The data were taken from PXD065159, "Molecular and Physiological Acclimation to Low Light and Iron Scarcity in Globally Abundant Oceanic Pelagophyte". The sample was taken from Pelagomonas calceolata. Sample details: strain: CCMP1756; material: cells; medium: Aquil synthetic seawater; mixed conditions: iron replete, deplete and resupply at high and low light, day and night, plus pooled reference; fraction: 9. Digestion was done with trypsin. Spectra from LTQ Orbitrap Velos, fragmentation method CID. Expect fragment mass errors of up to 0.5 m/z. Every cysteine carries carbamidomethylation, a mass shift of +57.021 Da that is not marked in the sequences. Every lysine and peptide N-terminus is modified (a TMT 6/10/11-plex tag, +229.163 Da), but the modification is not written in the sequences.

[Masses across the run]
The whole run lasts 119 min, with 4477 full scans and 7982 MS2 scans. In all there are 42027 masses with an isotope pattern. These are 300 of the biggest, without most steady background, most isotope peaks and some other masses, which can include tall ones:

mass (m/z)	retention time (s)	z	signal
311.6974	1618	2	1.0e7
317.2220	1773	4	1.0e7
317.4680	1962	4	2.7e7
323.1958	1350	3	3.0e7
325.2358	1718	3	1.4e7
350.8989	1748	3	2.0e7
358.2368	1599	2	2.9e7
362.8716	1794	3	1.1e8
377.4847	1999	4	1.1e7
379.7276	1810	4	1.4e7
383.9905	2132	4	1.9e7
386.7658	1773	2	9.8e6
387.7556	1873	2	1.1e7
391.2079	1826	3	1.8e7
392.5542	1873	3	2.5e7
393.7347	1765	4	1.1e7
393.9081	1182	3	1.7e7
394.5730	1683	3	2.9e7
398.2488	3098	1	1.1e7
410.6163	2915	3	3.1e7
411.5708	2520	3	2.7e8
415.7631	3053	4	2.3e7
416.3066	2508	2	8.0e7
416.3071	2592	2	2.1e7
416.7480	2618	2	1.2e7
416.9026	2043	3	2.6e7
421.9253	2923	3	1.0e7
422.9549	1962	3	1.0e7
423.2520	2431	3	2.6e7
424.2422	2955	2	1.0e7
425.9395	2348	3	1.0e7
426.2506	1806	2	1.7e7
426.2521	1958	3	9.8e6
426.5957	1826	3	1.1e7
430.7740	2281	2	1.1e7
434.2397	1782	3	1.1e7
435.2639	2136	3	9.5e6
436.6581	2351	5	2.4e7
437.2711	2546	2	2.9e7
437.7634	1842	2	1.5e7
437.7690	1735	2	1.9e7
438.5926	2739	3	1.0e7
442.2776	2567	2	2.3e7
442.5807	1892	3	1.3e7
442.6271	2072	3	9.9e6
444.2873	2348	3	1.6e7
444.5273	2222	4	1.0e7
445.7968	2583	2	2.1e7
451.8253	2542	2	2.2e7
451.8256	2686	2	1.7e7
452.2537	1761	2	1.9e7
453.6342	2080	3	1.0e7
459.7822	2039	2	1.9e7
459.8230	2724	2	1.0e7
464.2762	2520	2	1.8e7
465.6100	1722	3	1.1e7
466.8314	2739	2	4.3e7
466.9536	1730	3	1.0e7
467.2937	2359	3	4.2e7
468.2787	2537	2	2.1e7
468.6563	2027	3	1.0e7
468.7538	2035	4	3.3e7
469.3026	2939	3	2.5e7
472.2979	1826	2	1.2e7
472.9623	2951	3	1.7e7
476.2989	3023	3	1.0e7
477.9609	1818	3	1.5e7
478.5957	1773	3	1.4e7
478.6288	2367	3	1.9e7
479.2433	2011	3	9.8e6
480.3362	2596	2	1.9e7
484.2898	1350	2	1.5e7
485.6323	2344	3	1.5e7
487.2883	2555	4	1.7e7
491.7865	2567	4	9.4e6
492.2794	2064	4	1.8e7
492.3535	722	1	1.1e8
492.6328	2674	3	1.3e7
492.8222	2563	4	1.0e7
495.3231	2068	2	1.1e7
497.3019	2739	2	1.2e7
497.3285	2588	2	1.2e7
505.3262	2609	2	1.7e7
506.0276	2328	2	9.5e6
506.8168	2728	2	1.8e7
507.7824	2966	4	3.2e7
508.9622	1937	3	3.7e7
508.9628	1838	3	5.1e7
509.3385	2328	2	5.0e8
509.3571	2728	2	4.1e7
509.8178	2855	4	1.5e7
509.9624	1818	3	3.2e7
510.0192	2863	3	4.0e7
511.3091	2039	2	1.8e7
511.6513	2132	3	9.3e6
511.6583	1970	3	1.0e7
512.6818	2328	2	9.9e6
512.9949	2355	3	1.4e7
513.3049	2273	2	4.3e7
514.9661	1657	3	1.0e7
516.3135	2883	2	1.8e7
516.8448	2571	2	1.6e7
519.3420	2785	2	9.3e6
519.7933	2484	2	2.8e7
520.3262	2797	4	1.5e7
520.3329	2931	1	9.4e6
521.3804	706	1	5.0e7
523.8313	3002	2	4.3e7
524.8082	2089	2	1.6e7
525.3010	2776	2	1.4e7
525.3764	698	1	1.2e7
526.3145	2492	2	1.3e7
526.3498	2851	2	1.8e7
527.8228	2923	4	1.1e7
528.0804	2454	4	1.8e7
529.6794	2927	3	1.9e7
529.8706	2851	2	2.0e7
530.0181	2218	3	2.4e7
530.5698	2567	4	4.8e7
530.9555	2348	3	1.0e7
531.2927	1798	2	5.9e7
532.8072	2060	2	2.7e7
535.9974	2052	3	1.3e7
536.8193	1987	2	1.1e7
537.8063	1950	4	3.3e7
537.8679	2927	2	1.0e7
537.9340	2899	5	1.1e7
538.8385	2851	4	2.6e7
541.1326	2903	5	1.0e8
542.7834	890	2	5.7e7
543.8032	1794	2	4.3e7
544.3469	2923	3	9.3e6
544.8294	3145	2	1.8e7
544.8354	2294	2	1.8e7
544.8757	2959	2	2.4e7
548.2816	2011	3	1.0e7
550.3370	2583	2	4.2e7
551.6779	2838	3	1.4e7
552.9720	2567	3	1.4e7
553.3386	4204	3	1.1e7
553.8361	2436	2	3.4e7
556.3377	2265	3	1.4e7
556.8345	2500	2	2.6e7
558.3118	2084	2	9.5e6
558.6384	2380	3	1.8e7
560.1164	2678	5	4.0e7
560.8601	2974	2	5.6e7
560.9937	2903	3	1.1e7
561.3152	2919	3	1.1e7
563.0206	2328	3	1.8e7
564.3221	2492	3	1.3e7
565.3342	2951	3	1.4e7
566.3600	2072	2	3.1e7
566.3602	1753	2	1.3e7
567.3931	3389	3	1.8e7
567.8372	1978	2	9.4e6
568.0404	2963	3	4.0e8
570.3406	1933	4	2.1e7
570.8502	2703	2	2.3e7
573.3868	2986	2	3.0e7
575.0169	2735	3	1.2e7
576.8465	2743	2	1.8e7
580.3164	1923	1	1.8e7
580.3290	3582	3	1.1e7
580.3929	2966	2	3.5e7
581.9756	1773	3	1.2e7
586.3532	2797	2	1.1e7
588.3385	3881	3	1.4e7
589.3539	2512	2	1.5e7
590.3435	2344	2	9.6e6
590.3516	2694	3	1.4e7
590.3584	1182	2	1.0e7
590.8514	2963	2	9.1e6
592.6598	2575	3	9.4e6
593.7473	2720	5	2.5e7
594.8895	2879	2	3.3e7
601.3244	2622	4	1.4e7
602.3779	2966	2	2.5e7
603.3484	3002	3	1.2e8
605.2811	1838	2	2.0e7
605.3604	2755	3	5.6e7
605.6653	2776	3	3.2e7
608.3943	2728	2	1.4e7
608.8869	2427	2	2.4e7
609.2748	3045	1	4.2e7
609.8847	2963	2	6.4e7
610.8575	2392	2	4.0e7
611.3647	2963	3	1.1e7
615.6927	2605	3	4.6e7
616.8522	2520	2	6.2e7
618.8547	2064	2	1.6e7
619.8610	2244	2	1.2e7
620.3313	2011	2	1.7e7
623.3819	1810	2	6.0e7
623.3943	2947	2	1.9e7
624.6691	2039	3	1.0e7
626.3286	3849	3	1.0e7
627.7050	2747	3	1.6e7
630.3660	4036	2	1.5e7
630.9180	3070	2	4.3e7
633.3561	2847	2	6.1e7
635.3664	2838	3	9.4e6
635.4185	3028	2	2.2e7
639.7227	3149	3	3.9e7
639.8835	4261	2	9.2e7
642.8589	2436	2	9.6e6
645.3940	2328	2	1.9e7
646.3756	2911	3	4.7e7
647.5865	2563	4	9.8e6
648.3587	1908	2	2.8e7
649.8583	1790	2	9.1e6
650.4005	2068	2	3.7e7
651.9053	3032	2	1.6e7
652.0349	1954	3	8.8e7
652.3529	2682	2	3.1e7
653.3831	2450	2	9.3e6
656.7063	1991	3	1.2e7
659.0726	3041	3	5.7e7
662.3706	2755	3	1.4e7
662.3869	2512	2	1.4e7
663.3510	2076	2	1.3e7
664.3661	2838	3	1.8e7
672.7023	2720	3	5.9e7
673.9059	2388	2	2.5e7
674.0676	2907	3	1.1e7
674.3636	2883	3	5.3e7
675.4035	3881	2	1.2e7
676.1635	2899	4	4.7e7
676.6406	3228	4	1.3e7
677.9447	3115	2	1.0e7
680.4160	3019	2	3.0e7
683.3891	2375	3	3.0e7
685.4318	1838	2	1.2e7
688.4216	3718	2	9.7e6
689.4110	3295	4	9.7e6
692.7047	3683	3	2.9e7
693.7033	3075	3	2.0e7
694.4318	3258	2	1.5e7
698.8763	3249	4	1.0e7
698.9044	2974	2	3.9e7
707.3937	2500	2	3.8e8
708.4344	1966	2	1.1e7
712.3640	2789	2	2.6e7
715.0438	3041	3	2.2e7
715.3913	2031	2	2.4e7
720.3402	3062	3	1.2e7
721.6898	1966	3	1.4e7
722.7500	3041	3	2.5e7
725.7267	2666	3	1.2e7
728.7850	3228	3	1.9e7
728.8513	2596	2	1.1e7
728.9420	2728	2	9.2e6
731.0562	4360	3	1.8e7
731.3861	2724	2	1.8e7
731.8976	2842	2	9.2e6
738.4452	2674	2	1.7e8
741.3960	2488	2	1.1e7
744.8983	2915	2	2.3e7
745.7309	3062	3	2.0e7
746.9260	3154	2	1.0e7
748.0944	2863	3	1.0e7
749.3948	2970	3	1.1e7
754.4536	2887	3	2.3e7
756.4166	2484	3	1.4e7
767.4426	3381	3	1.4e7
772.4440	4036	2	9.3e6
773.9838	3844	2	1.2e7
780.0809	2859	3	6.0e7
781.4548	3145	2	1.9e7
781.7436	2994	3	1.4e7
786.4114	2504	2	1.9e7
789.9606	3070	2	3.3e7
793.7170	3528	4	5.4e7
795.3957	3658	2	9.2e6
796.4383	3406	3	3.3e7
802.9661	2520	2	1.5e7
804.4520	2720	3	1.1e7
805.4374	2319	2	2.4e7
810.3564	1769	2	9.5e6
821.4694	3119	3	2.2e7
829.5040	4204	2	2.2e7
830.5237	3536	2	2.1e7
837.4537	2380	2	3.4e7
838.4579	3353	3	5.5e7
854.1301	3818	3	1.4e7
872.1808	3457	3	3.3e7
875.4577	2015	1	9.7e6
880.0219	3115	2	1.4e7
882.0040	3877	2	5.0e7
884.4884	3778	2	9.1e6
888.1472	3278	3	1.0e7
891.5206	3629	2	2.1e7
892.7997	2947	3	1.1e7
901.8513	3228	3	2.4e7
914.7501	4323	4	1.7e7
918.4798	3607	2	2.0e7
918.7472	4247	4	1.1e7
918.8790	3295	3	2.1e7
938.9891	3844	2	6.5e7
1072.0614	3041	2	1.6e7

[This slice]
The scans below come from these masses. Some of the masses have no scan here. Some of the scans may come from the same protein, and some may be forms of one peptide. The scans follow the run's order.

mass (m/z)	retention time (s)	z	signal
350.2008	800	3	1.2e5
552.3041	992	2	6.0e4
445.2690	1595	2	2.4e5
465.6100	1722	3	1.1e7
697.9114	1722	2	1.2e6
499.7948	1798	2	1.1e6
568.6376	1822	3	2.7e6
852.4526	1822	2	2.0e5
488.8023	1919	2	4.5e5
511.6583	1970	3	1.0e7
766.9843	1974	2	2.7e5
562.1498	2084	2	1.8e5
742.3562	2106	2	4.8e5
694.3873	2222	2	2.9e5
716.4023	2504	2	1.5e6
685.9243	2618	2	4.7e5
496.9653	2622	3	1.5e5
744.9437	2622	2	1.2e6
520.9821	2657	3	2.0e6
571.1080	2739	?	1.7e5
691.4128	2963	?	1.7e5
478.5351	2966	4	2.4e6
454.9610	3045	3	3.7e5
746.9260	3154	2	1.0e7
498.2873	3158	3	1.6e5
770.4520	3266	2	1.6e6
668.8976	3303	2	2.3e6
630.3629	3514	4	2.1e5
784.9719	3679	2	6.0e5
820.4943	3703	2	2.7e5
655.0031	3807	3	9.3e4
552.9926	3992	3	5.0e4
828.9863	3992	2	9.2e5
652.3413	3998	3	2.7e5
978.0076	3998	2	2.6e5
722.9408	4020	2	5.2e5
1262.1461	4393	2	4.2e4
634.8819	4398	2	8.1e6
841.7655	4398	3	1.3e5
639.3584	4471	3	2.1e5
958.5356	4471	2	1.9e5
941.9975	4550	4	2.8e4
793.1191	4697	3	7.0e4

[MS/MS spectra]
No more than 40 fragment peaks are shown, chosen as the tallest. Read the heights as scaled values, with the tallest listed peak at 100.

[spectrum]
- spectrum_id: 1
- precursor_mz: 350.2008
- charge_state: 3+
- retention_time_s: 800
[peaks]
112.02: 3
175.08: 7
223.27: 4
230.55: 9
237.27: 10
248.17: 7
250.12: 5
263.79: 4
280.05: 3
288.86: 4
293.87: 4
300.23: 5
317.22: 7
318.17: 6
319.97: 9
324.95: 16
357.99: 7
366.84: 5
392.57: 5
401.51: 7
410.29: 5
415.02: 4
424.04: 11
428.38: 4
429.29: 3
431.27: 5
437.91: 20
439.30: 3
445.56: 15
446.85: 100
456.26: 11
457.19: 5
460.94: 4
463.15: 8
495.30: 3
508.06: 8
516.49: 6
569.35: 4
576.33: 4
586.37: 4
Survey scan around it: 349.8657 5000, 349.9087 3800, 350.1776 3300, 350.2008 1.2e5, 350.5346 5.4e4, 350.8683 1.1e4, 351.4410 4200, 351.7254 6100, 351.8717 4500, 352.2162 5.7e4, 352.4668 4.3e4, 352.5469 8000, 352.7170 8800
Likeliest peptide: SQMRAAR
P(correct): 98%
Also possible: none close
Source protein: Uncharacterized protein (PCAL00307_LOCUS9952, A0A7S4E778)
Ions assigned: y1 175.08, y4²⁺ 237.27, b6²⁺ 437.91, y4-NH3 456.26, y4-NH3 M+1 457.19, b3 576.33

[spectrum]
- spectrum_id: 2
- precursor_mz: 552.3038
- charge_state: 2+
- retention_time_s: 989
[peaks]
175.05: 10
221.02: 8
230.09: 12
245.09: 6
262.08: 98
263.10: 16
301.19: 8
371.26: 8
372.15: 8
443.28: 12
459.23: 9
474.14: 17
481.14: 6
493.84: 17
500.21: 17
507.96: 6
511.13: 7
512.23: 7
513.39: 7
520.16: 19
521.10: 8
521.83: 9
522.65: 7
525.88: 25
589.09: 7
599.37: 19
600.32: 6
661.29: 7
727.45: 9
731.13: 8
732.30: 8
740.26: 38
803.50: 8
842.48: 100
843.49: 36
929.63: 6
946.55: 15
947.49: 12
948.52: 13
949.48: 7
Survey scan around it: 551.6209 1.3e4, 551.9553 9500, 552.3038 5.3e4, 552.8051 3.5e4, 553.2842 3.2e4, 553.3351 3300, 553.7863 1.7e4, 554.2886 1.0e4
Likeliest peptide: AAAGVQDSR
P(correct): 99%
Also possible: none close
Source protein: PHD-type domain-containing protein (PECAL_2P11160, A0A8J2SA85)
Ions assigned: y1 175.05, y2-NH3 245.09, y2 262.08, b1 301.19, b2 372.15, b3 443.28, b4 500.21, b5 599.37, b5 M+1 600.32, y6 661.29, b6 727.45, y7 732.30, y8 803.50, b7 842.48, b7 M+1 843.49, b8 929.63

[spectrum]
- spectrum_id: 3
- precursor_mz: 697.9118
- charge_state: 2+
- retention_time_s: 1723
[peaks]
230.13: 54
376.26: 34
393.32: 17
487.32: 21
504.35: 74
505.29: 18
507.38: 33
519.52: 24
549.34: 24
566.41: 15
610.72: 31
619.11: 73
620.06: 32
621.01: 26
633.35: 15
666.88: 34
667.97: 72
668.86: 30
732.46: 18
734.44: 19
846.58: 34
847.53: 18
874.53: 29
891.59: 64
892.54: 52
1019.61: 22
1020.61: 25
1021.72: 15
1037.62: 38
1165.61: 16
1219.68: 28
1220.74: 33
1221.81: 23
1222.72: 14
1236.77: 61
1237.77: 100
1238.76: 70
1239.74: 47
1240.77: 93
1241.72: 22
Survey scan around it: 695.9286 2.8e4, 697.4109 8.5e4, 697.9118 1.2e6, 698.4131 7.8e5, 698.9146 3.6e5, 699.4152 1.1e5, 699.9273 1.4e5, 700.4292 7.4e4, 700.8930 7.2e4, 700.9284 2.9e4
Likeliest peptide: YRNVEQK
P(correct): 99%
Also possible: none close
Source protein: Uncharacterized protein (PCAL00307_LOCUS10641, A0A7S3ZVC8)
Ions assigned: y1 376.26, b1 393.32, y2-NH3 487.32, y2 504.35, y2 M+1 505.29, b2 549.34, y3 633.35, y4 732.46, a4 734.44, y5 846.58, y5 M+1 847.53, b5-NH3 874.53, b5 891.59, b6 1019.61

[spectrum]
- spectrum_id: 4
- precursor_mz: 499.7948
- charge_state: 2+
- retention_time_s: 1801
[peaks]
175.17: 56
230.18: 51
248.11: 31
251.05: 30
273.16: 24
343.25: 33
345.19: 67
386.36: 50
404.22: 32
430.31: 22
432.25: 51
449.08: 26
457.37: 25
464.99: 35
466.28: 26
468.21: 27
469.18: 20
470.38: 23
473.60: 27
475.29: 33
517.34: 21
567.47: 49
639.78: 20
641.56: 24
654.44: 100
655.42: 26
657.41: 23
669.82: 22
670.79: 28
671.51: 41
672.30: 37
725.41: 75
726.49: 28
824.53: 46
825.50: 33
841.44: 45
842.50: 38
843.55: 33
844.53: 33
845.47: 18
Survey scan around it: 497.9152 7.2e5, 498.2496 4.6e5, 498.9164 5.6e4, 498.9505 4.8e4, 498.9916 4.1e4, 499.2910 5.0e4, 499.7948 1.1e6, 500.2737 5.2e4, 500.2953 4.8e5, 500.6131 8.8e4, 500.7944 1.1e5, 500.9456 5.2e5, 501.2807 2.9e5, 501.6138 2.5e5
Likeliest peptide: DSPPVVR
P(correct): 85%
Also possible: none close
Source protein: Cytochrome P450 (PECAL_3P26950, A0A8J2SKN8)
Ions assigned: y1 175.17, b1 345.19, a2 404.22, b2 432.25, y4 470.38, y5 567.47, y6 654.44, y6 M+1 655.42, b5 725.41, b5 M+1 726.49, b6 824.53

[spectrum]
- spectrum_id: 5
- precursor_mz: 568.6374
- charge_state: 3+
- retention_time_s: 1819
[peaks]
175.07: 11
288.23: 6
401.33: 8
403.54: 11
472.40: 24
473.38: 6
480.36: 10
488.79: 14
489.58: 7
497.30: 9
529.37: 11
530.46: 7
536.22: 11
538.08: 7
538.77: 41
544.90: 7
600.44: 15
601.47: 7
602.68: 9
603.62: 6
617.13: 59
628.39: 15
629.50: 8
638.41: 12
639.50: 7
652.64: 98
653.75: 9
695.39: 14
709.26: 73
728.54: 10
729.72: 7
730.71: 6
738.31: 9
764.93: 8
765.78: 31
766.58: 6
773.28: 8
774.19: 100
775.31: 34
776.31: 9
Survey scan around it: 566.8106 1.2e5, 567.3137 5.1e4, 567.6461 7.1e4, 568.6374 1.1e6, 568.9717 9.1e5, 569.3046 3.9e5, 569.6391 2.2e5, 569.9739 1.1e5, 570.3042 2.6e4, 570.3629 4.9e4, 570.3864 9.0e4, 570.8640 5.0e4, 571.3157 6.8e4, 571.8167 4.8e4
Likeliest peptide: CRVCGNQQAIIR
P(correct): 99%
Also possible: none close
Source protein: RelA/SpoT domain-containing protein (PECAL_4P24640, A0A8J2SQB9)
Ions assigned: y1 175.07, y2 288.23, y3 401.33, b4²⁺ 403.54, y4 472.40, y4 M+1 473.38, b6²⁺ 488.79, b2-NH3 529.37, y5 600.44, y5 M+1 601.47, b8²⁺ 617.13, b3-NH3 628.39, b9²⁺ 652.64, b10²⁺ 709.26, y6 728.54, b11²⁺ 765.78

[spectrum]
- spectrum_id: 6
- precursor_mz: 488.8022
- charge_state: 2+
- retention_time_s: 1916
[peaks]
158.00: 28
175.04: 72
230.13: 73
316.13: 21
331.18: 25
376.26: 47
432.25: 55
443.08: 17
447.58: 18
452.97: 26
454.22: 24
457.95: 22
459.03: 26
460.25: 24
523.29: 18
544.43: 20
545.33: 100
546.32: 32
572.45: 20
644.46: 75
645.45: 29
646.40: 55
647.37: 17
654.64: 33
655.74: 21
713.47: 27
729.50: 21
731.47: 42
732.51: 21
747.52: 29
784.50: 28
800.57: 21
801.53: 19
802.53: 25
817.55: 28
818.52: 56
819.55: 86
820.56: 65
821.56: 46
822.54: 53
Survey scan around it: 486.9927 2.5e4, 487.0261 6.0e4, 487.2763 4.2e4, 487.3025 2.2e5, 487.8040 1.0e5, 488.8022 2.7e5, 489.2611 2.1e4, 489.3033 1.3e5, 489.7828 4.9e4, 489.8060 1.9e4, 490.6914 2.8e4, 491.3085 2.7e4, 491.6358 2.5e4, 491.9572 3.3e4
Likeliest peptide: TTIVSAR
P(correct): 99%
Also possible: none close
Source protein: Uncharacterized protein (PECAL_4P10810, A0A8J2WZI0)
Ions assigned: y1-NH3 158.00, y1 175.04, y3-NH3 316.13, b1 331.18, y4 or b2 432.25, y5 or b3 545.33, b4 644.46, b4 M+1 645.45, y6 646.40, y6 M+1 647.37, b5-H2O 713.47, b5 731.47, b5 M+1 732.51, b6-H2O 784.50, b6 802.53

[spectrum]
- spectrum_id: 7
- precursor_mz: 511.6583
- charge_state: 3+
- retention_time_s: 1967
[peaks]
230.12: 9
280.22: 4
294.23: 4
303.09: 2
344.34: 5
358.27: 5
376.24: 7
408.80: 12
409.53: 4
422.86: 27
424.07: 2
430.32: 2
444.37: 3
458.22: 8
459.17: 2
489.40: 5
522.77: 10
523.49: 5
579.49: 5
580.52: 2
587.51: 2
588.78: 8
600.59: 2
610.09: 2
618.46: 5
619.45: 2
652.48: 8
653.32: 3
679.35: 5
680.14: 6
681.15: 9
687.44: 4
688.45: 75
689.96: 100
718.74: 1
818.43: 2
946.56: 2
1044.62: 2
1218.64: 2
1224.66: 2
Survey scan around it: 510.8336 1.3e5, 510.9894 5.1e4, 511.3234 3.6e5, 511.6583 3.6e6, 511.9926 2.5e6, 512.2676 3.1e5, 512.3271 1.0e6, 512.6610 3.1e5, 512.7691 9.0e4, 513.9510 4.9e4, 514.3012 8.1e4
Likeliest peptide: KQEAELK
P(correct): 99%
Also possible: none close
Source protein: Uncharacterized protein (PCAL00307_LOCUS12915, A0A7S4E918)
Ions assigned: b1²⁺ 294.23, y1 376.24, b3²⁺ 422.86, b4²⁺ 458.22, y2 489.40, b5²⁺ 522.77, b6²⁺ 579.49, b1 587.51, y3 618.46, y3 M+1 619.45, a2 687.44, y5 818.43, y6 946.56, b5 1044.62

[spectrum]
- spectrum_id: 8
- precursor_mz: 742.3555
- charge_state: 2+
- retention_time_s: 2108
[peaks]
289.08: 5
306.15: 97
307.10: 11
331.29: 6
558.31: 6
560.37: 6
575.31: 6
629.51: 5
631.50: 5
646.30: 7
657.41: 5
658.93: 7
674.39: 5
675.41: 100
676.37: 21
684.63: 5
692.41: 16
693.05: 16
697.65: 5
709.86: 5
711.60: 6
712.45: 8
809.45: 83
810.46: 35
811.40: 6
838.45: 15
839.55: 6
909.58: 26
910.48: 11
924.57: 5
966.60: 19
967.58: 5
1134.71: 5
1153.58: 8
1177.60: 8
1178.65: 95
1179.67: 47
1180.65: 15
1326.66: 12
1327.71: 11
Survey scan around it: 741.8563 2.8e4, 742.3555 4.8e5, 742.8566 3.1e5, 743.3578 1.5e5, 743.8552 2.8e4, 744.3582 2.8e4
Likeliest peptide: TTQDYAGPDMR
P(correct): 99%
Also possible: none close
Source protein: Kinesin-like protein (PECAL_4P06480, A0A8J2X0E0)
Ions assigned: y2 306.15, b1 331.29, y5-NH3 558.31, b3 560.37, y5 575.31, y6 646.30, b4-H2O 657.41, b4 675.41, b4 M+1 676.37, y7 809.45, y7 M+1 810.46, b5 838.45, b5 M+1 839.55, b6 909.58, b6 M+1 910.48, y8 924.57, b7 966.60, b7 M+1 967.58, y10 1153.58, b9 1178.65, b9 M+1 1179.67

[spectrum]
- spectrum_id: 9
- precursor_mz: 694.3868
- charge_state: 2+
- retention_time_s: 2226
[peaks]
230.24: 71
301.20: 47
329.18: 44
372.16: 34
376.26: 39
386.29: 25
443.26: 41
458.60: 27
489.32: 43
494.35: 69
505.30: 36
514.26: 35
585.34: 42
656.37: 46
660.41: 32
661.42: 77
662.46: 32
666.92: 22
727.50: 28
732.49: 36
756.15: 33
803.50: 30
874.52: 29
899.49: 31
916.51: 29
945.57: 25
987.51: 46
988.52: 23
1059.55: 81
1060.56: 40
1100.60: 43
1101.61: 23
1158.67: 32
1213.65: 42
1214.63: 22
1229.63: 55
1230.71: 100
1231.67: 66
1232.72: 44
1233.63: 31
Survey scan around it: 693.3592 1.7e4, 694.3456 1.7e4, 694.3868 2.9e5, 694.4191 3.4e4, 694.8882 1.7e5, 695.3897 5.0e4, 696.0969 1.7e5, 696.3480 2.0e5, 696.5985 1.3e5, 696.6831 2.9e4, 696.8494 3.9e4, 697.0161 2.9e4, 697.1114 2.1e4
Likeliest peptide: VCGNQQAIIR
P(correct): 99%
Also possible: none close
Source protein: RelA/SpoT domain-containing protein (PECAL_4P24640, A0A8J2SQB9)
Ions assigned: b1 329.18, b2 489.32, b4 660.41, y8 899.49, b6 916.51, b7 987.51, b7 M+1 988.52, y9 1059.55, y9 M+1 1060.56, b8 1100.60, b8 M+1 1101.61, b9 1213.65, b9 M+1 1214.63

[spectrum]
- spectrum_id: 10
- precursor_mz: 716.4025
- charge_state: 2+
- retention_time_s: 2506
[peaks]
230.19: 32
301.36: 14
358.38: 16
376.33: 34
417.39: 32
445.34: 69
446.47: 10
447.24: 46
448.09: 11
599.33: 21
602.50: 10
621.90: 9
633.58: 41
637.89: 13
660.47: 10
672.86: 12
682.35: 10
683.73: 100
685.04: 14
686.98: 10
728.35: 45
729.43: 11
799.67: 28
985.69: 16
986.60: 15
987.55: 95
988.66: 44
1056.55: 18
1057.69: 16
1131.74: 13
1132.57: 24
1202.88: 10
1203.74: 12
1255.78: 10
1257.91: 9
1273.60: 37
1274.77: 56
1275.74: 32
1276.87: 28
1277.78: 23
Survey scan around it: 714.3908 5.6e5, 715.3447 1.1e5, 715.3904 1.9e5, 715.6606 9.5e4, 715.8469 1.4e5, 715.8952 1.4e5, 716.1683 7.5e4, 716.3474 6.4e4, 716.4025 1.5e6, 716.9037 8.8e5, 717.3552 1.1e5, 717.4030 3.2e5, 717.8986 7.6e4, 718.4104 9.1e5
Likeliest peptide: AGSPGEAWAK
P(correct): 99%
Also possible: none close
Source protein: NADH dehydrogenase [ubiquinone] iron-sulfur protein 4, mitochondrial (PCAL00307_LOCUS19865, A0A7S4A6A8)
Ions assigned: b1 301.36, b2 or y1-H2O 358.38, y1 376.33, a3 or y5²⁺ 417.39, b3 445.34, b3 M+1 446.47, y2 447.24, y2 M+1 448.09, b5 599.33, y3 633.58, b6 728.35, b6 M+1 729.43, b7 799.67, b8 985.69, y7 987.55, y7 M+1 988.66, b9 1056.55, y9 1131.74

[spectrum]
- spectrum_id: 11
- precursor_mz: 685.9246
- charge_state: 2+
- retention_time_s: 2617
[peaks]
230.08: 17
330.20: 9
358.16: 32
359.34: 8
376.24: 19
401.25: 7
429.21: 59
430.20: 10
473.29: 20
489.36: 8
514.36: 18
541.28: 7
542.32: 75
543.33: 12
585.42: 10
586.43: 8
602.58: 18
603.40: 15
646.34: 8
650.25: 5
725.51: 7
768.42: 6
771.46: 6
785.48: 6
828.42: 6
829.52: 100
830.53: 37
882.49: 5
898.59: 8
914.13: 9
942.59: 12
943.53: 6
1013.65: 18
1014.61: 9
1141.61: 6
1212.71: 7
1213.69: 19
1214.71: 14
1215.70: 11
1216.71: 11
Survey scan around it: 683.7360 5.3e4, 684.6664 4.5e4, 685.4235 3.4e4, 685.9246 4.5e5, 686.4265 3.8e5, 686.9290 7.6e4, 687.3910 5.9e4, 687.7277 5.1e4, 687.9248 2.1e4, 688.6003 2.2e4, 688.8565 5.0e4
Likeliest peptide: QALPENLK
P(correct): 99%
Also possible: none close
Source protein: Uncharacterized protein (PECAL_4P26480, A0A8J2SYB8)
Ions assigned: a1 330.20, b1 358.16, b1 M+1 359.34, y1 376.24, a2 401.25, b2 429.21, b2 M+1 430.20, y2 489.36, a3 514.36, b3 542.32, b3 M+1 543.33, y3-H2O 585.42, y3 603.40, b5 768.42, y5 829.52, y5 M+1 830.53, b6 882.49, y6 942.59, y6 M+1 943.53, y7 1013.65, y7 M+1 1014.61

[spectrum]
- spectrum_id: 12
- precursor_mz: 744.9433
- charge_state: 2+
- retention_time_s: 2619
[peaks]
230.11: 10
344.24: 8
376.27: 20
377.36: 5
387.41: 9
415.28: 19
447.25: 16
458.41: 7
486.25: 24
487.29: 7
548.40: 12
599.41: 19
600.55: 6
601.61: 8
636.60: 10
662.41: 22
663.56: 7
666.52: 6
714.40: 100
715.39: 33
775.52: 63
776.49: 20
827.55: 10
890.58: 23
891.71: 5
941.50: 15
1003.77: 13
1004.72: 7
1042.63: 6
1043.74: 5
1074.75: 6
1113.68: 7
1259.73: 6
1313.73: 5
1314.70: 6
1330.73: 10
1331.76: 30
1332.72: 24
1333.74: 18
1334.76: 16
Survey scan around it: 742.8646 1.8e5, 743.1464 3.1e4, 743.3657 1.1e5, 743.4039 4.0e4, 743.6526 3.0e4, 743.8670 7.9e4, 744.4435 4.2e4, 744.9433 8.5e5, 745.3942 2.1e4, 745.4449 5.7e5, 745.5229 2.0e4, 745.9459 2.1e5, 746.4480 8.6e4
Likeliest peptide: GGAALDINTAK
P(correct): 99%
Also possible: none close
Source protein: Uncharacterized protein (PECAL_4P26480, A0A8J2SYB8)
Ions assigned: b2 344.24, y1 376.27, y1 M+1 377.36, a3 387.41, b3 415.28, y2 447.25, a4 458.41, b4 486.25, b4 M+1 487.29, y3 548.40, b5 599.41, b5 M+1 600.55, y4 662.41, y4 M+1 663.56, b6 714.40, b6 M+1 715.39, y5 775.52, y5 M+1 776.49, b7 827.55, y6 890.58, y6 M+1 891.71, b8 941.50, y7 1003.77, y7 M+1 1004.72, b9 1042.63, y8 1074.75, b10 1113.68

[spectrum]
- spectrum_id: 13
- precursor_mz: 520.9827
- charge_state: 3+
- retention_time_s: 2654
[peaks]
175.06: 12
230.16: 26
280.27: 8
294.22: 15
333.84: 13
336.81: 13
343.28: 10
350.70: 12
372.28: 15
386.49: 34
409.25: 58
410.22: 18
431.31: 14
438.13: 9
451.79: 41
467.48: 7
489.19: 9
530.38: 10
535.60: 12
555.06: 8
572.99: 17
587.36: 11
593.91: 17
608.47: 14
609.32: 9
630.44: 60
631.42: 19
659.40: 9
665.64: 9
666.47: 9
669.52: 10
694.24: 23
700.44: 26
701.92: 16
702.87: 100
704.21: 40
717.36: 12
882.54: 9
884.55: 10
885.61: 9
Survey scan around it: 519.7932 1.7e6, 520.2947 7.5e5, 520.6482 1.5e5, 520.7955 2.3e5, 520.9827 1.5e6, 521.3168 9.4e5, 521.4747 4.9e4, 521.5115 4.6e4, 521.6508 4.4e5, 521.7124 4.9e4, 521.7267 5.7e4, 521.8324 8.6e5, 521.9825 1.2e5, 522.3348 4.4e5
Likeliest peptide: KLAMEIANGR
P(correct): 99%
Also possible: none close
Source protein: Uncharacterized protein (PCAL00307_LOCUS10641, A0A7S3ZVC8)
Ions assigned: y1 175.06, b1²⁺ 294.22, b2²⁺ 350.70, b3²⁺ 386.49, y8²⁺ 431.31, b4²⁺ 451.79, y5 530.38, b6²⁺ 572.99, b1 587.36, b7²⁺ 608.47, y6 659.40, b8²⁺ 665.64, b9²⁺ 694.24, b2 700.44, b4-H2O 884.55

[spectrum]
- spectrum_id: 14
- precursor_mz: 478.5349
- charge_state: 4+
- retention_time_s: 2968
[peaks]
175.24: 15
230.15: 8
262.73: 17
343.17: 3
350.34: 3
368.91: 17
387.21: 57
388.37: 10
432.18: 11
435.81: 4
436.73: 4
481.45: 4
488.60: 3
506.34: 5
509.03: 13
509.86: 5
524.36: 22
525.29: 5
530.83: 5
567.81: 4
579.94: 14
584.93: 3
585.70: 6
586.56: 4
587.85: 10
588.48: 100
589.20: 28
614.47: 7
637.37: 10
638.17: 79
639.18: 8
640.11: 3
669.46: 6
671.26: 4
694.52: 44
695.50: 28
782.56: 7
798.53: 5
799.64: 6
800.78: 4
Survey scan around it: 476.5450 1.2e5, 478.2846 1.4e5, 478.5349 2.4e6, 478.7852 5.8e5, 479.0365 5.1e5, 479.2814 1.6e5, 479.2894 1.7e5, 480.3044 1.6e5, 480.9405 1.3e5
Likeliest peptide: KQFVVDVLHPDR
P(correct): 99%
Also possible: none close
Source protein: 40S ribosomal protein S24 (PECAL_1P15430, A0A8J2WEF7)
Ions assigned: y1 175.24, y4²⁺ 262.73, y6²⁺ 368.91, y3 387.21, y3 M+1 388.37, b3²⁺ 432.18, b4²⁺ 481.45, y4-H2O 506.34, y4 524.36, b6²⁺ 588.48, y5 637.37, b7²⁺ 638.17, b8²⁺ 694.52

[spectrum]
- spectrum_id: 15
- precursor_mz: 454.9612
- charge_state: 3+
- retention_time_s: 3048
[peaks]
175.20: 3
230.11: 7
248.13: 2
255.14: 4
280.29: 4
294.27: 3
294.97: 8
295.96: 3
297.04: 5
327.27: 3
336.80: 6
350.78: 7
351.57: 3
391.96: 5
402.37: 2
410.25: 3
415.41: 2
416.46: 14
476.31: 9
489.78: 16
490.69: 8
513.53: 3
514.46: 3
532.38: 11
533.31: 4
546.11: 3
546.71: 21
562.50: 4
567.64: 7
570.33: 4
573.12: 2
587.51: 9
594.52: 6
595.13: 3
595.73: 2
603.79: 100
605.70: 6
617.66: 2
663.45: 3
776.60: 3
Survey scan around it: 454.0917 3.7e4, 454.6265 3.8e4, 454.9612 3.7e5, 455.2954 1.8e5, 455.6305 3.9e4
Likeliest peptide: KLMFLPR
P(correct): 99%
Also possible: none close
Source protein: Rubredoxin-like domain-containing protein (PCAL00307_LOCUS6928, A0A7S3ZRQ4)
Ions assigned: y1 175.20, b3²⁺ 416.46, b4²⁺ 489.78, y4 532.38, y4 M+1 533.31, b5²⁺ 546.71, b1 587.51, b6²⁺ 595.13, y5 663.45, y6 776.60

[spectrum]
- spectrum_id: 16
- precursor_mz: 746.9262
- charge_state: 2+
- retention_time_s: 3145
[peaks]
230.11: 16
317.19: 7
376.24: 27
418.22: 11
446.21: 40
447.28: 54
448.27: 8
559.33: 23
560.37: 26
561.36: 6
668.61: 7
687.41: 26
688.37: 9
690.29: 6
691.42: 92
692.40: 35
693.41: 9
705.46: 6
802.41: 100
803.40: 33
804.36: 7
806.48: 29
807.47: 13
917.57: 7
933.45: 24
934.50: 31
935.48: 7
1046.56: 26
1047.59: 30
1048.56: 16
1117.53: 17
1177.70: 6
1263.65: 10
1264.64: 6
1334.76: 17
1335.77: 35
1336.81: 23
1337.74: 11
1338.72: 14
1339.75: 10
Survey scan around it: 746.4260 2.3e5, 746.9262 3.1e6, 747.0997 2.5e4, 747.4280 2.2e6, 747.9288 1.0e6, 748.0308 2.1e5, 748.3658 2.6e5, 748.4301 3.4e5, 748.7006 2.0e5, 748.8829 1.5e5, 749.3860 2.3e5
Likeliest peptide: SELQDMIAK
P(correct): 99%
Also possible: none close
Source protein: 40S ribosomal protein S24 (PECAL_1P15430, A0A8J2WEF7)
Ions assigned: b1 317.19, y1 376.24, a2 418.22, b2 446.21, y2 447.28, y2 M+1 448.27, b3 559.33, y3 560.37, y3 M+1 561.36, b4 687.41, b4 M+1 688.37, y4 691.42, y4 M+1 692.40, b5 802.41, b5 M+1 803.40, y5 806.48, y5 M+1 807.47, y6-NH3 917.57, b6 933.45, y6 934.50, y6 M+1 935.48, b7 1046.56, y7 1047.59, y7 M+1 1048.56, b8 1117.53

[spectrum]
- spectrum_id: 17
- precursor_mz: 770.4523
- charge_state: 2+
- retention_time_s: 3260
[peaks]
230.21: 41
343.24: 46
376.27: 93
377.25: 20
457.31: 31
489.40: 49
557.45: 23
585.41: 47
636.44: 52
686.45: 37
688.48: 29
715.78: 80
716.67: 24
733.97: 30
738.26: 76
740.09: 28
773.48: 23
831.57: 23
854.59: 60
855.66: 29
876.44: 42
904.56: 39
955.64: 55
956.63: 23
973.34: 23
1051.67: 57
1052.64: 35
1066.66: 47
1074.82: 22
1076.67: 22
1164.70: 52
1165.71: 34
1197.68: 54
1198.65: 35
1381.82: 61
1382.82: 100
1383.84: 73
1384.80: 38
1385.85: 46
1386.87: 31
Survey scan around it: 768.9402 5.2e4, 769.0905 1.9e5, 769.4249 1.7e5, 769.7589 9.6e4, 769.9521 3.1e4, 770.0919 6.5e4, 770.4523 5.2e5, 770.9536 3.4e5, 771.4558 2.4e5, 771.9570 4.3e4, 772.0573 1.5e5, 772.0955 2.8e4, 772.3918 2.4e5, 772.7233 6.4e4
Likeliest peptide: LNQTSMFIK
P(correct): 99%
Also possible: none close
Source protein: Cytochrome c oxidase subunit 2 (cox2, A0A7U0KSM6)
Ions assigned: b1 343.24, y1 376.27, y1 M+1 377.25, b2 457.31, y2 489.40, a3 557.45, b3 585.41, y3 636.44, b4 686.45, b5 773.48, y5 854.59, y5 M+1 855.66, b6 904.56, y6 955.64, y6 M+1 956.63, b7 1051.67, b7 M+1 1052.64, b8 1164.70, b8 M+1 1165.71, y8 1197.68, y8 M+1 1198.65

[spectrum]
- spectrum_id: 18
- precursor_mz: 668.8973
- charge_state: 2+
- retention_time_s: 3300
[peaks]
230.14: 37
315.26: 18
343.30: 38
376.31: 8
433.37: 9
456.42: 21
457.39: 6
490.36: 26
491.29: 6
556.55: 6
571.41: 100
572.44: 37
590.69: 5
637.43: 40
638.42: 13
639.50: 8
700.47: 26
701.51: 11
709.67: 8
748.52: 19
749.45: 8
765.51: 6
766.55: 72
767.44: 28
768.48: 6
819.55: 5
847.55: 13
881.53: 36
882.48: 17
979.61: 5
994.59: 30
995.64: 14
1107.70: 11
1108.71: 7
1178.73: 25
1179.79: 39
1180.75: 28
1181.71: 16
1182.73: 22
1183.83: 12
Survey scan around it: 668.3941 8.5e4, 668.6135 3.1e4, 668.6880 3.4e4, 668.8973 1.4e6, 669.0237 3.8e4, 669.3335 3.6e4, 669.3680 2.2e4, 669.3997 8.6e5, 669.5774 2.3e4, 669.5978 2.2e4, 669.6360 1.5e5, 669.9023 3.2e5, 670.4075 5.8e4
Likeliest peptide: LIDEFGGK
P(correct): 99%
Also possible: none close
Source protein: Rubredoxin-like domain-containing protein (PCAL00307_LOCUS6928, A0A7S3ZRQ4)
Ions assigned: a1 315.26, b1 343.30, y1 376.31, y2 433.37, b2 456.42, b2 M+1 457.39, y3 490.36, y3 M+1 491.29, b3 571.41, b3 M+1 572.44, y4 637.43, y4 M+1 638.42, b4 700.47, b4 M+1 701.51, y5-H2O 748.52, y5 766.55, y5 M+1 767.44, a5 819.55, b5 847.55, y6 881.53, y6 M+1 882.48, y7 994.59, y7 M+1 995.64

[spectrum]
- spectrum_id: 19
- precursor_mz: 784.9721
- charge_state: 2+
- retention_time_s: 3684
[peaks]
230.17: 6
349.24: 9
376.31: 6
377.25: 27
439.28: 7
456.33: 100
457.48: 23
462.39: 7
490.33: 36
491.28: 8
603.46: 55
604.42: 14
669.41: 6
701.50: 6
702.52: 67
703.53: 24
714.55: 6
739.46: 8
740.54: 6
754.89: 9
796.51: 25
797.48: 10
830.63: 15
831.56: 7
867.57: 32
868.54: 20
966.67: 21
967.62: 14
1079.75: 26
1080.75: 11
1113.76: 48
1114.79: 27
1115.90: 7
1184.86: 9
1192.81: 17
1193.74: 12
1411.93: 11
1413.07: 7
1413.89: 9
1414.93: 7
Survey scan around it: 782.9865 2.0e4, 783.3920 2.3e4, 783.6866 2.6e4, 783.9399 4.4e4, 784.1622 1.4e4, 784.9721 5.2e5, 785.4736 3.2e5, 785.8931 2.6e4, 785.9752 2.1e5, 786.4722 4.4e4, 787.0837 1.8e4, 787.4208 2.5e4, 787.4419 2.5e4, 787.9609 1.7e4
Likeliest peptide: FILVAGPADAPIR
P(correct): 99%
Also possible: none close
Source protein: Uncharacterized protein (PCAL00307_LOCUS428, A0A7S3ZJB4)
Ions assigned: a1 349.24, b1 377.25, y4-NH3 439.28, y4 456.33, y4 M+1 457.48, a2 462.39, b2 490.33, b2 M+1 491.28, b3 603.46, b3 M+1 604.42, b4 702.52, b4 M+1 703.53, y7 739.46, y8 796.51, y8 M+1 797.48, b6 830.63, b6 M+1 831.56, y9 867.57, y9 M+1 868.54, y10 966.67, y10 M+1 967.62, y11 1079.75, y11 M+1 1080.75, b9 1113.76, b9 M+1 1114.79, b10 1184.86, y12 1192.81, y12 M+1 1193.74

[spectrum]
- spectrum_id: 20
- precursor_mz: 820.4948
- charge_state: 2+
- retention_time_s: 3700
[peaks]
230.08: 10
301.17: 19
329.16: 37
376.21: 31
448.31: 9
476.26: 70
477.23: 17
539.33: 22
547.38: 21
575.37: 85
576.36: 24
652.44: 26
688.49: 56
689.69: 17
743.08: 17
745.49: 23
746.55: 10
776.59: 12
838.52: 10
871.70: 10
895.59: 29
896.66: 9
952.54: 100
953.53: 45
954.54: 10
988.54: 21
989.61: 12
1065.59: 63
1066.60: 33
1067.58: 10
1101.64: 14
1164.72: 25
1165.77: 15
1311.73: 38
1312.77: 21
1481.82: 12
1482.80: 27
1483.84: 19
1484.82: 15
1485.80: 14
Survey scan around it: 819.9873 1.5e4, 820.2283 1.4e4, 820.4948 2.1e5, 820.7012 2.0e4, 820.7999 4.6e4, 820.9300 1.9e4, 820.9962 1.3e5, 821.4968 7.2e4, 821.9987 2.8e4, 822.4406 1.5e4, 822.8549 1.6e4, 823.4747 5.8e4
Likeliest peptide: VFVIGGGELYK
P(correct): 99%
Also possible: none close
Source protein: Bifunctional dihydrofolate reductase-thymidylate synthase (PECAL_5P23890, A0A8J2SV63)
Ions assigned: a1 301.17, b1 329.16, y1 376.21, a2 448.31, b2 476.26, b2 M+1 477.23, y2 539.33, a3 547.38, b3 575.37, b3 M+1 576.36, y3 652.44, b4 688.49, b4 M+1 689.69, b5 745.49, b5 M+1 746.55, y5 838.52, y6 895.59, y6 M+1 896.66, y7 952.54, y7 M+1 953.53, b8 988.54, b8 M+1 989.61, y8 1065.59, y8 M+1 1066.60, b9 1101.64, y9 1164.72, y9 M+1 1165.77, y10 1311.73, y10 M+1 1312.77

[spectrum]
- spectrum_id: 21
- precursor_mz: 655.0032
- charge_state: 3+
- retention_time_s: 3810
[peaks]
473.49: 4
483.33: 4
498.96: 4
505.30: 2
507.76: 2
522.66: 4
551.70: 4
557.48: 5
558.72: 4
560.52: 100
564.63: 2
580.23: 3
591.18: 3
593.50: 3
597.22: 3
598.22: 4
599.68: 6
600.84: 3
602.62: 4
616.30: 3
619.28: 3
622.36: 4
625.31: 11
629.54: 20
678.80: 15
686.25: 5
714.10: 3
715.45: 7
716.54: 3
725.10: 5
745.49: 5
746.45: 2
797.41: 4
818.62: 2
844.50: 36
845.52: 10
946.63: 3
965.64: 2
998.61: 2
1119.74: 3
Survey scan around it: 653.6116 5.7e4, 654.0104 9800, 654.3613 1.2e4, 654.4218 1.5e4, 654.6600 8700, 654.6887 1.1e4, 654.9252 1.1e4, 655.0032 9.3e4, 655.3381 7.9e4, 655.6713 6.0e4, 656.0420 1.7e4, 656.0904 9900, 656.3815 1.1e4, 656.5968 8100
Likeliest peptide: CDPIEPGPAFSFLQR
P(correct): 75%
Also possible: none close
Source protein: Uncharacterized protein (PECAL_4P26480, A0A8J2SYB8), if the peptide is right
Ions assigned: y8²⁺ 483.33, b2 505.30, y10²⁺ 560.52, y11²⁺ 625.31, b4 715.45, b4 M+1 716.54, y6 797.41, b5 844.50, b5 M+1 845.52, y8 965.64, b7 998.61, y10 1119.74

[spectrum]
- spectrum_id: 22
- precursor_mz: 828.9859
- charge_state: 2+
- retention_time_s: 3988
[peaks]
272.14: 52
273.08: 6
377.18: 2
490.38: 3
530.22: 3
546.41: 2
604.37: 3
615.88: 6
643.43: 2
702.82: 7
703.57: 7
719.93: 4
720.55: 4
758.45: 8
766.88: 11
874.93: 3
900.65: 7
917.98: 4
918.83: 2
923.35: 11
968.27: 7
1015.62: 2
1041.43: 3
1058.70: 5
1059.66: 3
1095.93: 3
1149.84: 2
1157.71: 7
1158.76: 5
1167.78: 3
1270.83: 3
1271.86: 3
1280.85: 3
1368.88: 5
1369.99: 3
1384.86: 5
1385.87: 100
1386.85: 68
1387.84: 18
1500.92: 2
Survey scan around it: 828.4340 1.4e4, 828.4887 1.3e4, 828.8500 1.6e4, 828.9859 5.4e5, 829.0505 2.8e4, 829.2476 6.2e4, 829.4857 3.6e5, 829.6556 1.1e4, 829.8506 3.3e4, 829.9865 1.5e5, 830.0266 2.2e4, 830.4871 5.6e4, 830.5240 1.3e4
Likeliest peptide: FINVQNLVLDPR
P(correct): 99%
Also possible: none close
Source protein: Helicase ATP-binding domain-containing protein (PCAL00307_LOCUS15020, A0A7S4A060)
Ions assigned: y2 272.14, b1 377.18, b2 490.38, b3 604.37, b4 703.57, b7 1058.70, b7 M+1 1059.66, b8 1157.71, b8 M+1 1158.76, y10 1167.78, b9 1270.83, b9 M+1 1271.86, y11 1280.85, b10-NH3 1368.88, b10-NH3 M+1 1369.99, b10 1385.87, b10 M+1 1386.85

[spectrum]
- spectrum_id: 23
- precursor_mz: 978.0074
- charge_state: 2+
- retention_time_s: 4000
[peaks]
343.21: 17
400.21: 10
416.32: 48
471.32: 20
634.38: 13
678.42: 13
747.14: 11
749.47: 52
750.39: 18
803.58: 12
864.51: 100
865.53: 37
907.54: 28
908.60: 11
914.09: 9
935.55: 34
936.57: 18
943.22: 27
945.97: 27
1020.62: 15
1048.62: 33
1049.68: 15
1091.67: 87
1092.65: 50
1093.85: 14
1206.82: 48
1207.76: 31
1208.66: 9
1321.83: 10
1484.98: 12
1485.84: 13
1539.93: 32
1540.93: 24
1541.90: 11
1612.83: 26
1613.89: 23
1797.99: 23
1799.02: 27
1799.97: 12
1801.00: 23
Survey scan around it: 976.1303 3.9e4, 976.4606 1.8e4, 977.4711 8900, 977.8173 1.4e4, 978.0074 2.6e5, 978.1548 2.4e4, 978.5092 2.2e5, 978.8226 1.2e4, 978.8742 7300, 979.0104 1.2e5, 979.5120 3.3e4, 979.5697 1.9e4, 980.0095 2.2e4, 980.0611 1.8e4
Likeliest peptide: LGAYDDAITQFDALGR
P(correct): 99%
Also possible: none close
Source protein: Alpha-soluble NSF attachment protein (PCAL00307_LOCUS16083, A0A7S4A1R6)
Ions assigned: b1 343.21, b2 400.21, y4 416.32, b3 471.32, b4 634.38, y6 678.42, b5 749.47, b5 M+1 750.39, b6 864.51, b6 M+1 865.53, y8 907.54, y8 M+1 908.60, b7 935.55, b7 M+1 936.57, y9 1020.62, b8 1048.62, b8 M+1 1049.68, y10 1091.67, y10 M+1 1092.65, y11 1206.82, y11 M+1 1207.76, y12 1321.83, b12 1539.93, b12 M+1 1540.93, y15 1612.83, y15 M+1 1613.89

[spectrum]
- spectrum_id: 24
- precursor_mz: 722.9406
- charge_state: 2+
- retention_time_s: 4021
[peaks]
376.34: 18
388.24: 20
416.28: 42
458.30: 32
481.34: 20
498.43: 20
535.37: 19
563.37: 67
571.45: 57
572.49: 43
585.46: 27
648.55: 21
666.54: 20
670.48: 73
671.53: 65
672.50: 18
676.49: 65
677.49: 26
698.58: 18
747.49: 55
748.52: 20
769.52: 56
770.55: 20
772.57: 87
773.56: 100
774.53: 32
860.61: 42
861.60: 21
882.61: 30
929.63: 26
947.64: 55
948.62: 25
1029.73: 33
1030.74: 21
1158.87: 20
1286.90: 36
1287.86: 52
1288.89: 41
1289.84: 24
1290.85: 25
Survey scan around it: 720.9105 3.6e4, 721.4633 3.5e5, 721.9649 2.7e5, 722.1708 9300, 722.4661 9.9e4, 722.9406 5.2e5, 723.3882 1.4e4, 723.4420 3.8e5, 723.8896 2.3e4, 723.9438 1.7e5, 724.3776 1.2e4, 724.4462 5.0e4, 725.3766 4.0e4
Likeliest peptide: GEFIALSPLLR
P(correct): 99%
Also possible: none close
Source protein: Helicase ATP-binding domain-containing protein (PCAL00307_LOCUS15020, A0A7S4A060)
Ions assigned: y7-H2O²⁺ 376.34, a2 388.24, b2 416.28, y4-NH3 481.34, y4 498.43, a3 535.37, b3 563.37, y5 585.46, a4 648.55, b4 676.49, b4 M+1 677.49, y6 698.58, b5 747.49, b5 M+1 748.52, y7 769.52, y7 M+1 770.55, b6 860.61, b6 M+1 861.60, y8 882.61, b7-H2O 929.63, b7 947.64, b7 M+1 948.62, y9 1029.73, y9 M+1 1030.74, y10 1158.87

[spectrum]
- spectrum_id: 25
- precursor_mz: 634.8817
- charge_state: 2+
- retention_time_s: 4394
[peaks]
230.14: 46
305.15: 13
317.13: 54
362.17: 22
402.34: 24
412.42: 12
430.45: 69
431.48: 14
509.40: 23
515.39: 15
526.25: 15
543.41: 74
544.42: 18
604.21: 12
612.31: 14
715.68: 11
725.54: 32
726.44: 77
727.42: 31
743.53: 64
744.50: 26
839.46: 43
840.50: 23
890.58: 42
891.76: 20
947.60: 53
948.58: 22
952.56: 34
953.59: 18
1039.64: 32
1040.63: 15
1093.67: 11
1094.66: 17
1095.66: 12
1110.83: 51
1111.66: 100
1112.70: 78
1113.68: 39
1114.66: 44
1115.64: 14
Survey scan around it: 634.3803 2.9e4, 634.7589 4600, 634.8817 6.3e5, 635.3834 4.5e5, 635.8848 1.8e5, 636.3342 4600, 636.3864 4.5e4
Likeliest peptide: SLISLFGFR
P(correct): 99%
Also possible: none close
Source protein: 40S ribosomal protein S24 (PECAL_1P15430, A0A8J2WEF7)
Ions assigned: y2-NH3 305.15, b1 317.13, y3-NH3 362.17, a2 402.34, b2-H2O 412.42, b2 430.45, b2 M+1 431.48, a3 515.39, y4 526.25, b3 543.41, b3 M+1 544.42, b5-H2O 725.54, y6 726.44, y6 M+1 727.42, b5 743.53, b5 M+1 744.50, y7 839.46, y7 M+1 840.50, b6 890.58, b6 M+1 891.76, b7 947.60, b7 M+1 948.58, y8 952.56, y8 M+1 953.59, b8 1094.66, b8 M+1 1095.66

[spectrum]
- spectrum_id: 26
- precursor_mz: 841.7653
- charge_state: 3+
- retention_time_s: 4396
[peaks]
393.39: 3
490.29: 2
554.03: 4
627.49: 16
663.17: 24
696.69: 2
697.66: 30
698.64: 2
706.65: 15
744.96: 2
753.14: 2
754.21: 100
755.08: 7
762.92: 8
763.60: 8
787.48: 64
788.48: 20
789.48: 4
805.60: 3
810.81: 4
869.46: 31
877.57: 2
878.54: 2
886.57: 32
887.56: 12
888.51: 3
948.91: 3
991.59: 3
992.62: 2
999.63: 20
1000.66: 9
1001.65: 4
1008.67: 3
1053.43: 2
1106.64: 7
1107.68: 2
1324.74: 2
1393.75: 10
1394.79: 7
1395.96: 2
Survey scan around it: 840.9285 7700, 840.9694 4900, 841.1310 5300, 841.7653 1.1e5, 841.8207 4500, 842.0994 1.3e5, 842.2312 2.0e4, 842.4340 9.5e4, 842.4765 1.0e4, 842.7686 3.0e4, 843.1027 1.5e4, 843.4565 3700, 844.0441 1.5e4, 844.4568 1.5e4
Likeliest peptide: YPDGDTLDFASILVPTVDAER
P(correct): 90%
Also possible: none close
Source protein: Uncharacterized protein (PECAL_4P26480, A0A8J2SYB8)
Ions assigned: b1 393.39, b10²⁺ 663.17, b11-H2O²⁺ 697.66, b11²⁺ 706.65, b12-H2O²⁺ 754.21, b12²⁺ 762.92, y7 787.48, y7 M+1 788.48, b6 878.54, y8 886.57, y8 M+1 887.56, b7 991.59, b7 M+1 992.62, y9 999.63, y9 M+1 1000.66, b8 1106.64, b8 M+1 1107.68, b10 1324.74, b11-H2O 1393.75, b11-H2O M+1 1394.79

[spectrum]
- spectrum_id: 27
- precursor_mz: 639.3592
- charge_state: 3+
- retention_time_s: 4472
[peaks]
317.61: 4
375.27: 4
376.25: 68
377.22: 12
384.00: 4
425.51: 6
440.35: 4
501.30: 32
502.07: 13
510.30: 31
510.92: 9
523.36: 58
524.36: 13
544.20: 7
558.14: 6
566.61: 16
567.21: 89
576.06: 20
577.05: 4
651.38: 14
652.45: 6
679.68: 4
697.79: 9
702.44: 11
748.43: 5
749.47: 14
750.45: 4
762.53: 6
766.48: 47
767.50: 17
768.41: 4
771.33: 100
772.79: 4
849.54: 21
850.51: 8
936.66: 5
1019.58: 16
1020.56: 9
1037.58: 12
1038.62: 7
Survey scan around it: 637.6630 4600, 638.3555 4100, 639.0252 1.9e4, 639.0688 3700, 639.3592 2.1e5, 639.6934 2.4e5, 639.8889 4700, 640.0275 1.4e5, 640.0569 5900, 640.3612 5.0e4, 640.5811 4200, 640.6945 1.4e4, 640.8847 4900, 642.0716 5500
Likeliest peptide: LIDMFSTIDQFK
P(correct): 99%
Also possible: none close
Source protein: Uncharacterized protein (PECAL_4P26480, A0A8J2SYB8)
Ions assigned: y1 376.25, y1 M+1 377.22, y5²⁺ 440.35, b7-H2O²⁺ 510.30, y2 523.36, y2 M+1 524.36, b8²⁺ 576.06, y3 651.38, y3 M+1 652.45, b10²⁺ 697.79, b4 702.44, y4-H2O 748.43, y4-NH3 749.47, y4-NH3 M+1 750.45, y4 766.48, y4 M+1 767.50, b11²⁺ 771.33, b5 849.54, b5 M+1 850.51, b6 936.66, b7-H2O 1019.58, b7-H2O M+1 1020.56, b7 1037.58, b7 M+1 1038.62

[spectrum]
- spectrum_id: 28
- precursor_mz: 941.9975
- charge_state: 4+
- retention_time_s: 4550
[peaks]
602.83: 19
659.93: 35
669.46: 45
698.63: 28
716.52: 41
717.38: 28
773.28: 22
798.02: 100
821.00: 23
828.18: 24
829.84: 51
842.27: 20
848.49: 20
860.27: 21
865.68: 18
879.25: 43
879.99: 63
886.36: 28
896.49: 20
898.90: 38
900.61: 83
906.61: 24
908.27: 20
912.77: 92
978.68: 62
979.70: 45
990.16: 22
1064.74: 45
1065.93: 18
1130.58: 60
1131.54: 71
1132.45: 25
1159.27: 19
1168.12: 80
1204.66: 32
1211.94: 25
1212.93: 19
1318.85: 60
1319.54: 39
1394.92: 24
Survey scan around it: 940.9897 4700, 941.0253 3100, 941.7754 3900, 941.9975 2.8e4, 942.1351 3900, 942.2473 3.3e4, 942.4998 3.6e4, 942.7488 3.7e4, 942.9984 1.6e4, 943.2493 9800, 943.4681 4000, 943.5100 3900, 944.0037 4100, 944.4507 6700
Likeliest peptide: not identified

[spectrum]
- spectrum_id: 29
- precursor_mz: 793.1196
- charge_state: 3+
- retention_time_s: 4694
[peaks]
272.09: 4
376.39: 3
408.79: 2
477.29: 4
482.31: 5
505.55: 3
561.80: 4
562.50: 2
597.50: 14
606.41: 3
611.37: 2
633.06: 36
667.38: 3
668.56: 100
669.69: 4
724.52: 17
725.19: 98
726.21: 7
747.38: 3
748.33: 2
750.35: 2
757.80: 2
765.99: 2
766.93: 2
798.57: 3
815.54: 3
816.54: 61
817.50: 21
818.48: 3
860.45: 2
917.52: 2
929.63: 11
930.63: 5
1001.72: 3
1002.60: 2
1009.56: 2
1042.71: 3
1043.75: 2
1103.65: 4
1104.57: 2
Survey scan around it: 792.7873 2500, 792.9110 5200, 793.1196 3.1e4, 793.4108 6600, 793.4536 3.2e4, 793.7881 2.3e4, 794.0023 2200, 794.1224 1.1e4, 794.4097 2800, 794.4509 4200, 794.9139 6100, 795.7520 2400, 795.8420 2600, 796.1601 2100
Likeliest peptide: SDFDPFALAAAILPLETK
P(correct): 90%
Also possible: none close
Source protein: Phospholipid/glycerol acyltransferase domain-containing protein (PECAL_4P23410, A0A8J2SM75)
Ions assigned: y1 376.39, y2 477.29, b9²⁺ 597.50, y3 606.41, b10²⁺ 633.06, b11²⁺ 668.56, b12²⁺ 725.19, y5-H2O 798.57, y5 816.54, y5 M+1 817.50, y6 929.63, y6 M+1 930.63, b17²⁺ 1001.72, b7 1009.56, y7 1042.71

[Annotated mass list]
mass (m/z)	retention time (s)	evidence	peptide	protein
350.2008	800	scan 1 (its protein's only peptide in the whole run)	SQMRAAR	Uncharacterized protein (A0A7S4E778) (rests on one peptide)
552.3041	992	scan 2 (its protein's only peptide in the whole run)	AAAGVQDSR	PHD-type domain-containing protein (A0A8J2SA85) (rests on one peptide)
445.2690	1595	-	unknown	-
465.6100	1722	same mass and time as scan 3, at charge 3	YRNVEQK	Uncharacterized protein (A0A7S3ZVC8)
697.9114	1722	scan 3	YRNVEQK	Uncharacterized protein (A0A7S3ZVC8)
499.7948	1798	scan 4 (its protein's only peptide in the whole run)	DSPPVVR	Cytochrome P450 (A0A8J2SKN8) (rests on one peptide)
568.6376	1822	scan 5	CRVCGNQQAIIR	RelA/SpoT domain-containing protein (A0A8J2SQB9)
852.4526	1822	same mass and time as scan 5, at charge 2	CRVCGNQQAIIR	RelA/SpoT domain-containing protein (A0A8J2SQB9)
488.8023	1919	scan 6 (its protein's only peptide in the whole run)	TTIVSAR	Uncharacterized protein (A0A8J2WZI0) (rests on one peptide)
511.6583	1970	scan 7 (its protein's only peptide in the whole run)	KQEAELK	Uncharacterized protein (A0A7S4E918) (rests on one peptide)
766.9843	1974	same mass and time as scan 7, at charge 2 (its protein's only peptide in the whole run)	KQEAELK	Uncharacterized protein (A0A7S4E918) (rests on one peptide)
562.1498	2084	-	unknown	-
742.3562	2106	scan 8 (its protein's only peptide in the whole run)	TTQDYAGPDMR	Kinesin-like protein (A0A8J2X0E0) (rests on one peptide)
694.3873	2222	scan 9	VCGNQQAIIR	RelA/SpoT domain-containing protein (A0A8J2SQB9)
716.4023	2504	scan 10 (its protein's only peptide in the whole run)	AGSPGEAWAK	NADH dehydrogenase [ubiquinone] iron-sulfur protein 4, mitochondrial (A0A7S4A6A8) (rests on one peptide)
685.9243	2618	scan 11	QALPENLK	Uncharacterized protein (A0A8J2SYB8)
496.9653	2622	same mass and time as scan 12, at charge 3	GGAALDINTAK	Uncharacterized protein (A0A8J2SYB8)
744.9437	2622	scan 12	GGAALDINTAK	Uncharacterized protein (A0A8J2SYB8)
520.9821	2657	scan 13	KLAMEIANGR	Uncharacterized protein (A0A7S3ZVC8)
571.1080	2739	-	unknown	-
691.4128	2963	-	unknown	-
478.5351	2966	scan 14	KQFVVDVLHPDR	40S ribosomal protein S24 (A0A8J2WEF7)
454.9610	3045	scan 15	KLMFLPR	Rubredoxin-like domain-containing protein (A0A7S3ZRQ4)
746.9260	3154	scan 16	SELQDMIAK	40S ribosomal protein S24 (A0A8J2WEF7)
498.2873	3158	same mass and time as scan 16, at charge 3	SELQDMIAK	40S ribosomal protein S24 (A0A8J2WEF7)
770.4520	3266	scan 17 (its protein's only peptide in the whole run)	LNQTSMFIK	cox2 (rests on one peptide)
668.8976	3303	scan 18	LIDEFGGK	Rubredoxin-like domain-containing protein (A0A7S3ZRQ4)
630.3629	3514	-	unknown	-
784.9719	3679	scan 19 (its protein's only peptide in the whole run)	FILVAGPADAPIR	Uncharacterized protein (A0A7S3ZJB4) (rests on one peptide)
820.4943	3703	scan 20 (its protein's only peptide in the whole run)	VFVIGGGELYK	Bifunctional dihydrofolate reductase-thymidylate synthase (A0A8J2SV63) (rests on one peptide)
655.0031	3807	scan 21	CDPIEPGPAFSFLQR (uncertain)	Uncharacterized protein (A0A8J2SYB8), if the peptide is right
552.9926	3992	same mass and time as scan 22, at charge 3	FINVQNLVLDPR	Helicase ATP-binding domain-containing protein (A0A7S4A060)
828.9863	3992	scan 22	FINVQNLVLDPR	Helicase ATP-binding domain-containing protein (A0A7S4A060)
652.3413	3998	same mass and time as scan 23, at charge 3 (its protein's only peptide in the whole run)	LGAYDDAITQFDALGR	Alpha-soluble NSF attachment protein (A0A7S4A1R6) (rests on one peptide)
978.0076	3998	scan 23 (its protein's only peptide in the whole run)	LGAYDDAITQFDALGR	Alpha-soluble NSF attachment protein (A0A7S4A1R6) (rests on one peptide)
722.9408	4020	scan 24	GEFIALSPLLR	Helicase ATP-binding domain-containing protein (A0A7S4A060)
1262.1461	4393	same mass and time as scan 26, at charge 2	YPDGDTLDFASILVPTVDAER	Uncharacterized protein (A0A8J2SYB8)
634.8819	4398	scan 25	SLISLFGFR	40S ribosomal protein S24 (A0A8J2WEF7)
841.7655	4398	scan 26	YPDGDTLDFASILVPTVDAER	Uncharacterized protein (A0A8J2SYB8)
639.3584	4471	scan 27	LIDMFSTIDQFK	Uncharacterized protein (A0A8J2SYB8)
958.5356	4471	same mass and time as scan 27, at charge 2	LIDMFSTIDQFK	Uncharacterized protein (A0A8J2SYB8)
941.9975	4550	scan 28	unknown	-
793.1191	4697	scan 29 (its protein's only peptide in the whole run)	SDFDPFALAAAILPLETK	Phospholipid/glycerol acyltransferase domain-containing protein (A0A8J2SM75) (rests on one peptide)

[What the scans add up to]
- Scans 3 and 13: 2 peptides of Uncharacterized protein (PCAL00307_LOCUS10641, A0A7S3ZVC8). These scans cover residues 135-141 and 229-238 of its 272 residues.
- Scans 5 and 9: 2 peptides of RelA/SpoT domain-containing protein (PECAL_4P24640, A0A8J2SQB9). These scans cover residues 21-32 of its 328 residues.
- Scans 11, 12, 26 and 27: 4 peptides of Uncharacterized protein (PECAL_4P26480, A0A8J2SYB8). These scans cover residues 458-469, 2008-2015, 2488-2508 and 3886-3896 of its 4635 residues. Scan 21 may belong here too.
- Scans 14, 16 and 25: 3 peptides of 40S ribosomal protein S24 (PECAL_1P15430, A0A8J2WEF7). These scans cover residues 19-30, 36-44 and 60-68 of its 147 residues.
- Scans 15 and 18: 2 peptides of Rubredoxin-like domain-containing protein (PCAL00307_LOCUS6928, A0A7S3ZRQ4). These scans cover residues 95-102 and 124-130 of its 360 residues.
- Scans 22 and 24: 2 peptides of Helicase ATP-binding domain-containing protein (PCAL00307_LOCUS15020, A0A7S4A060). These scans cover residues 424-435 and 1096-1106 of its 1158 residues.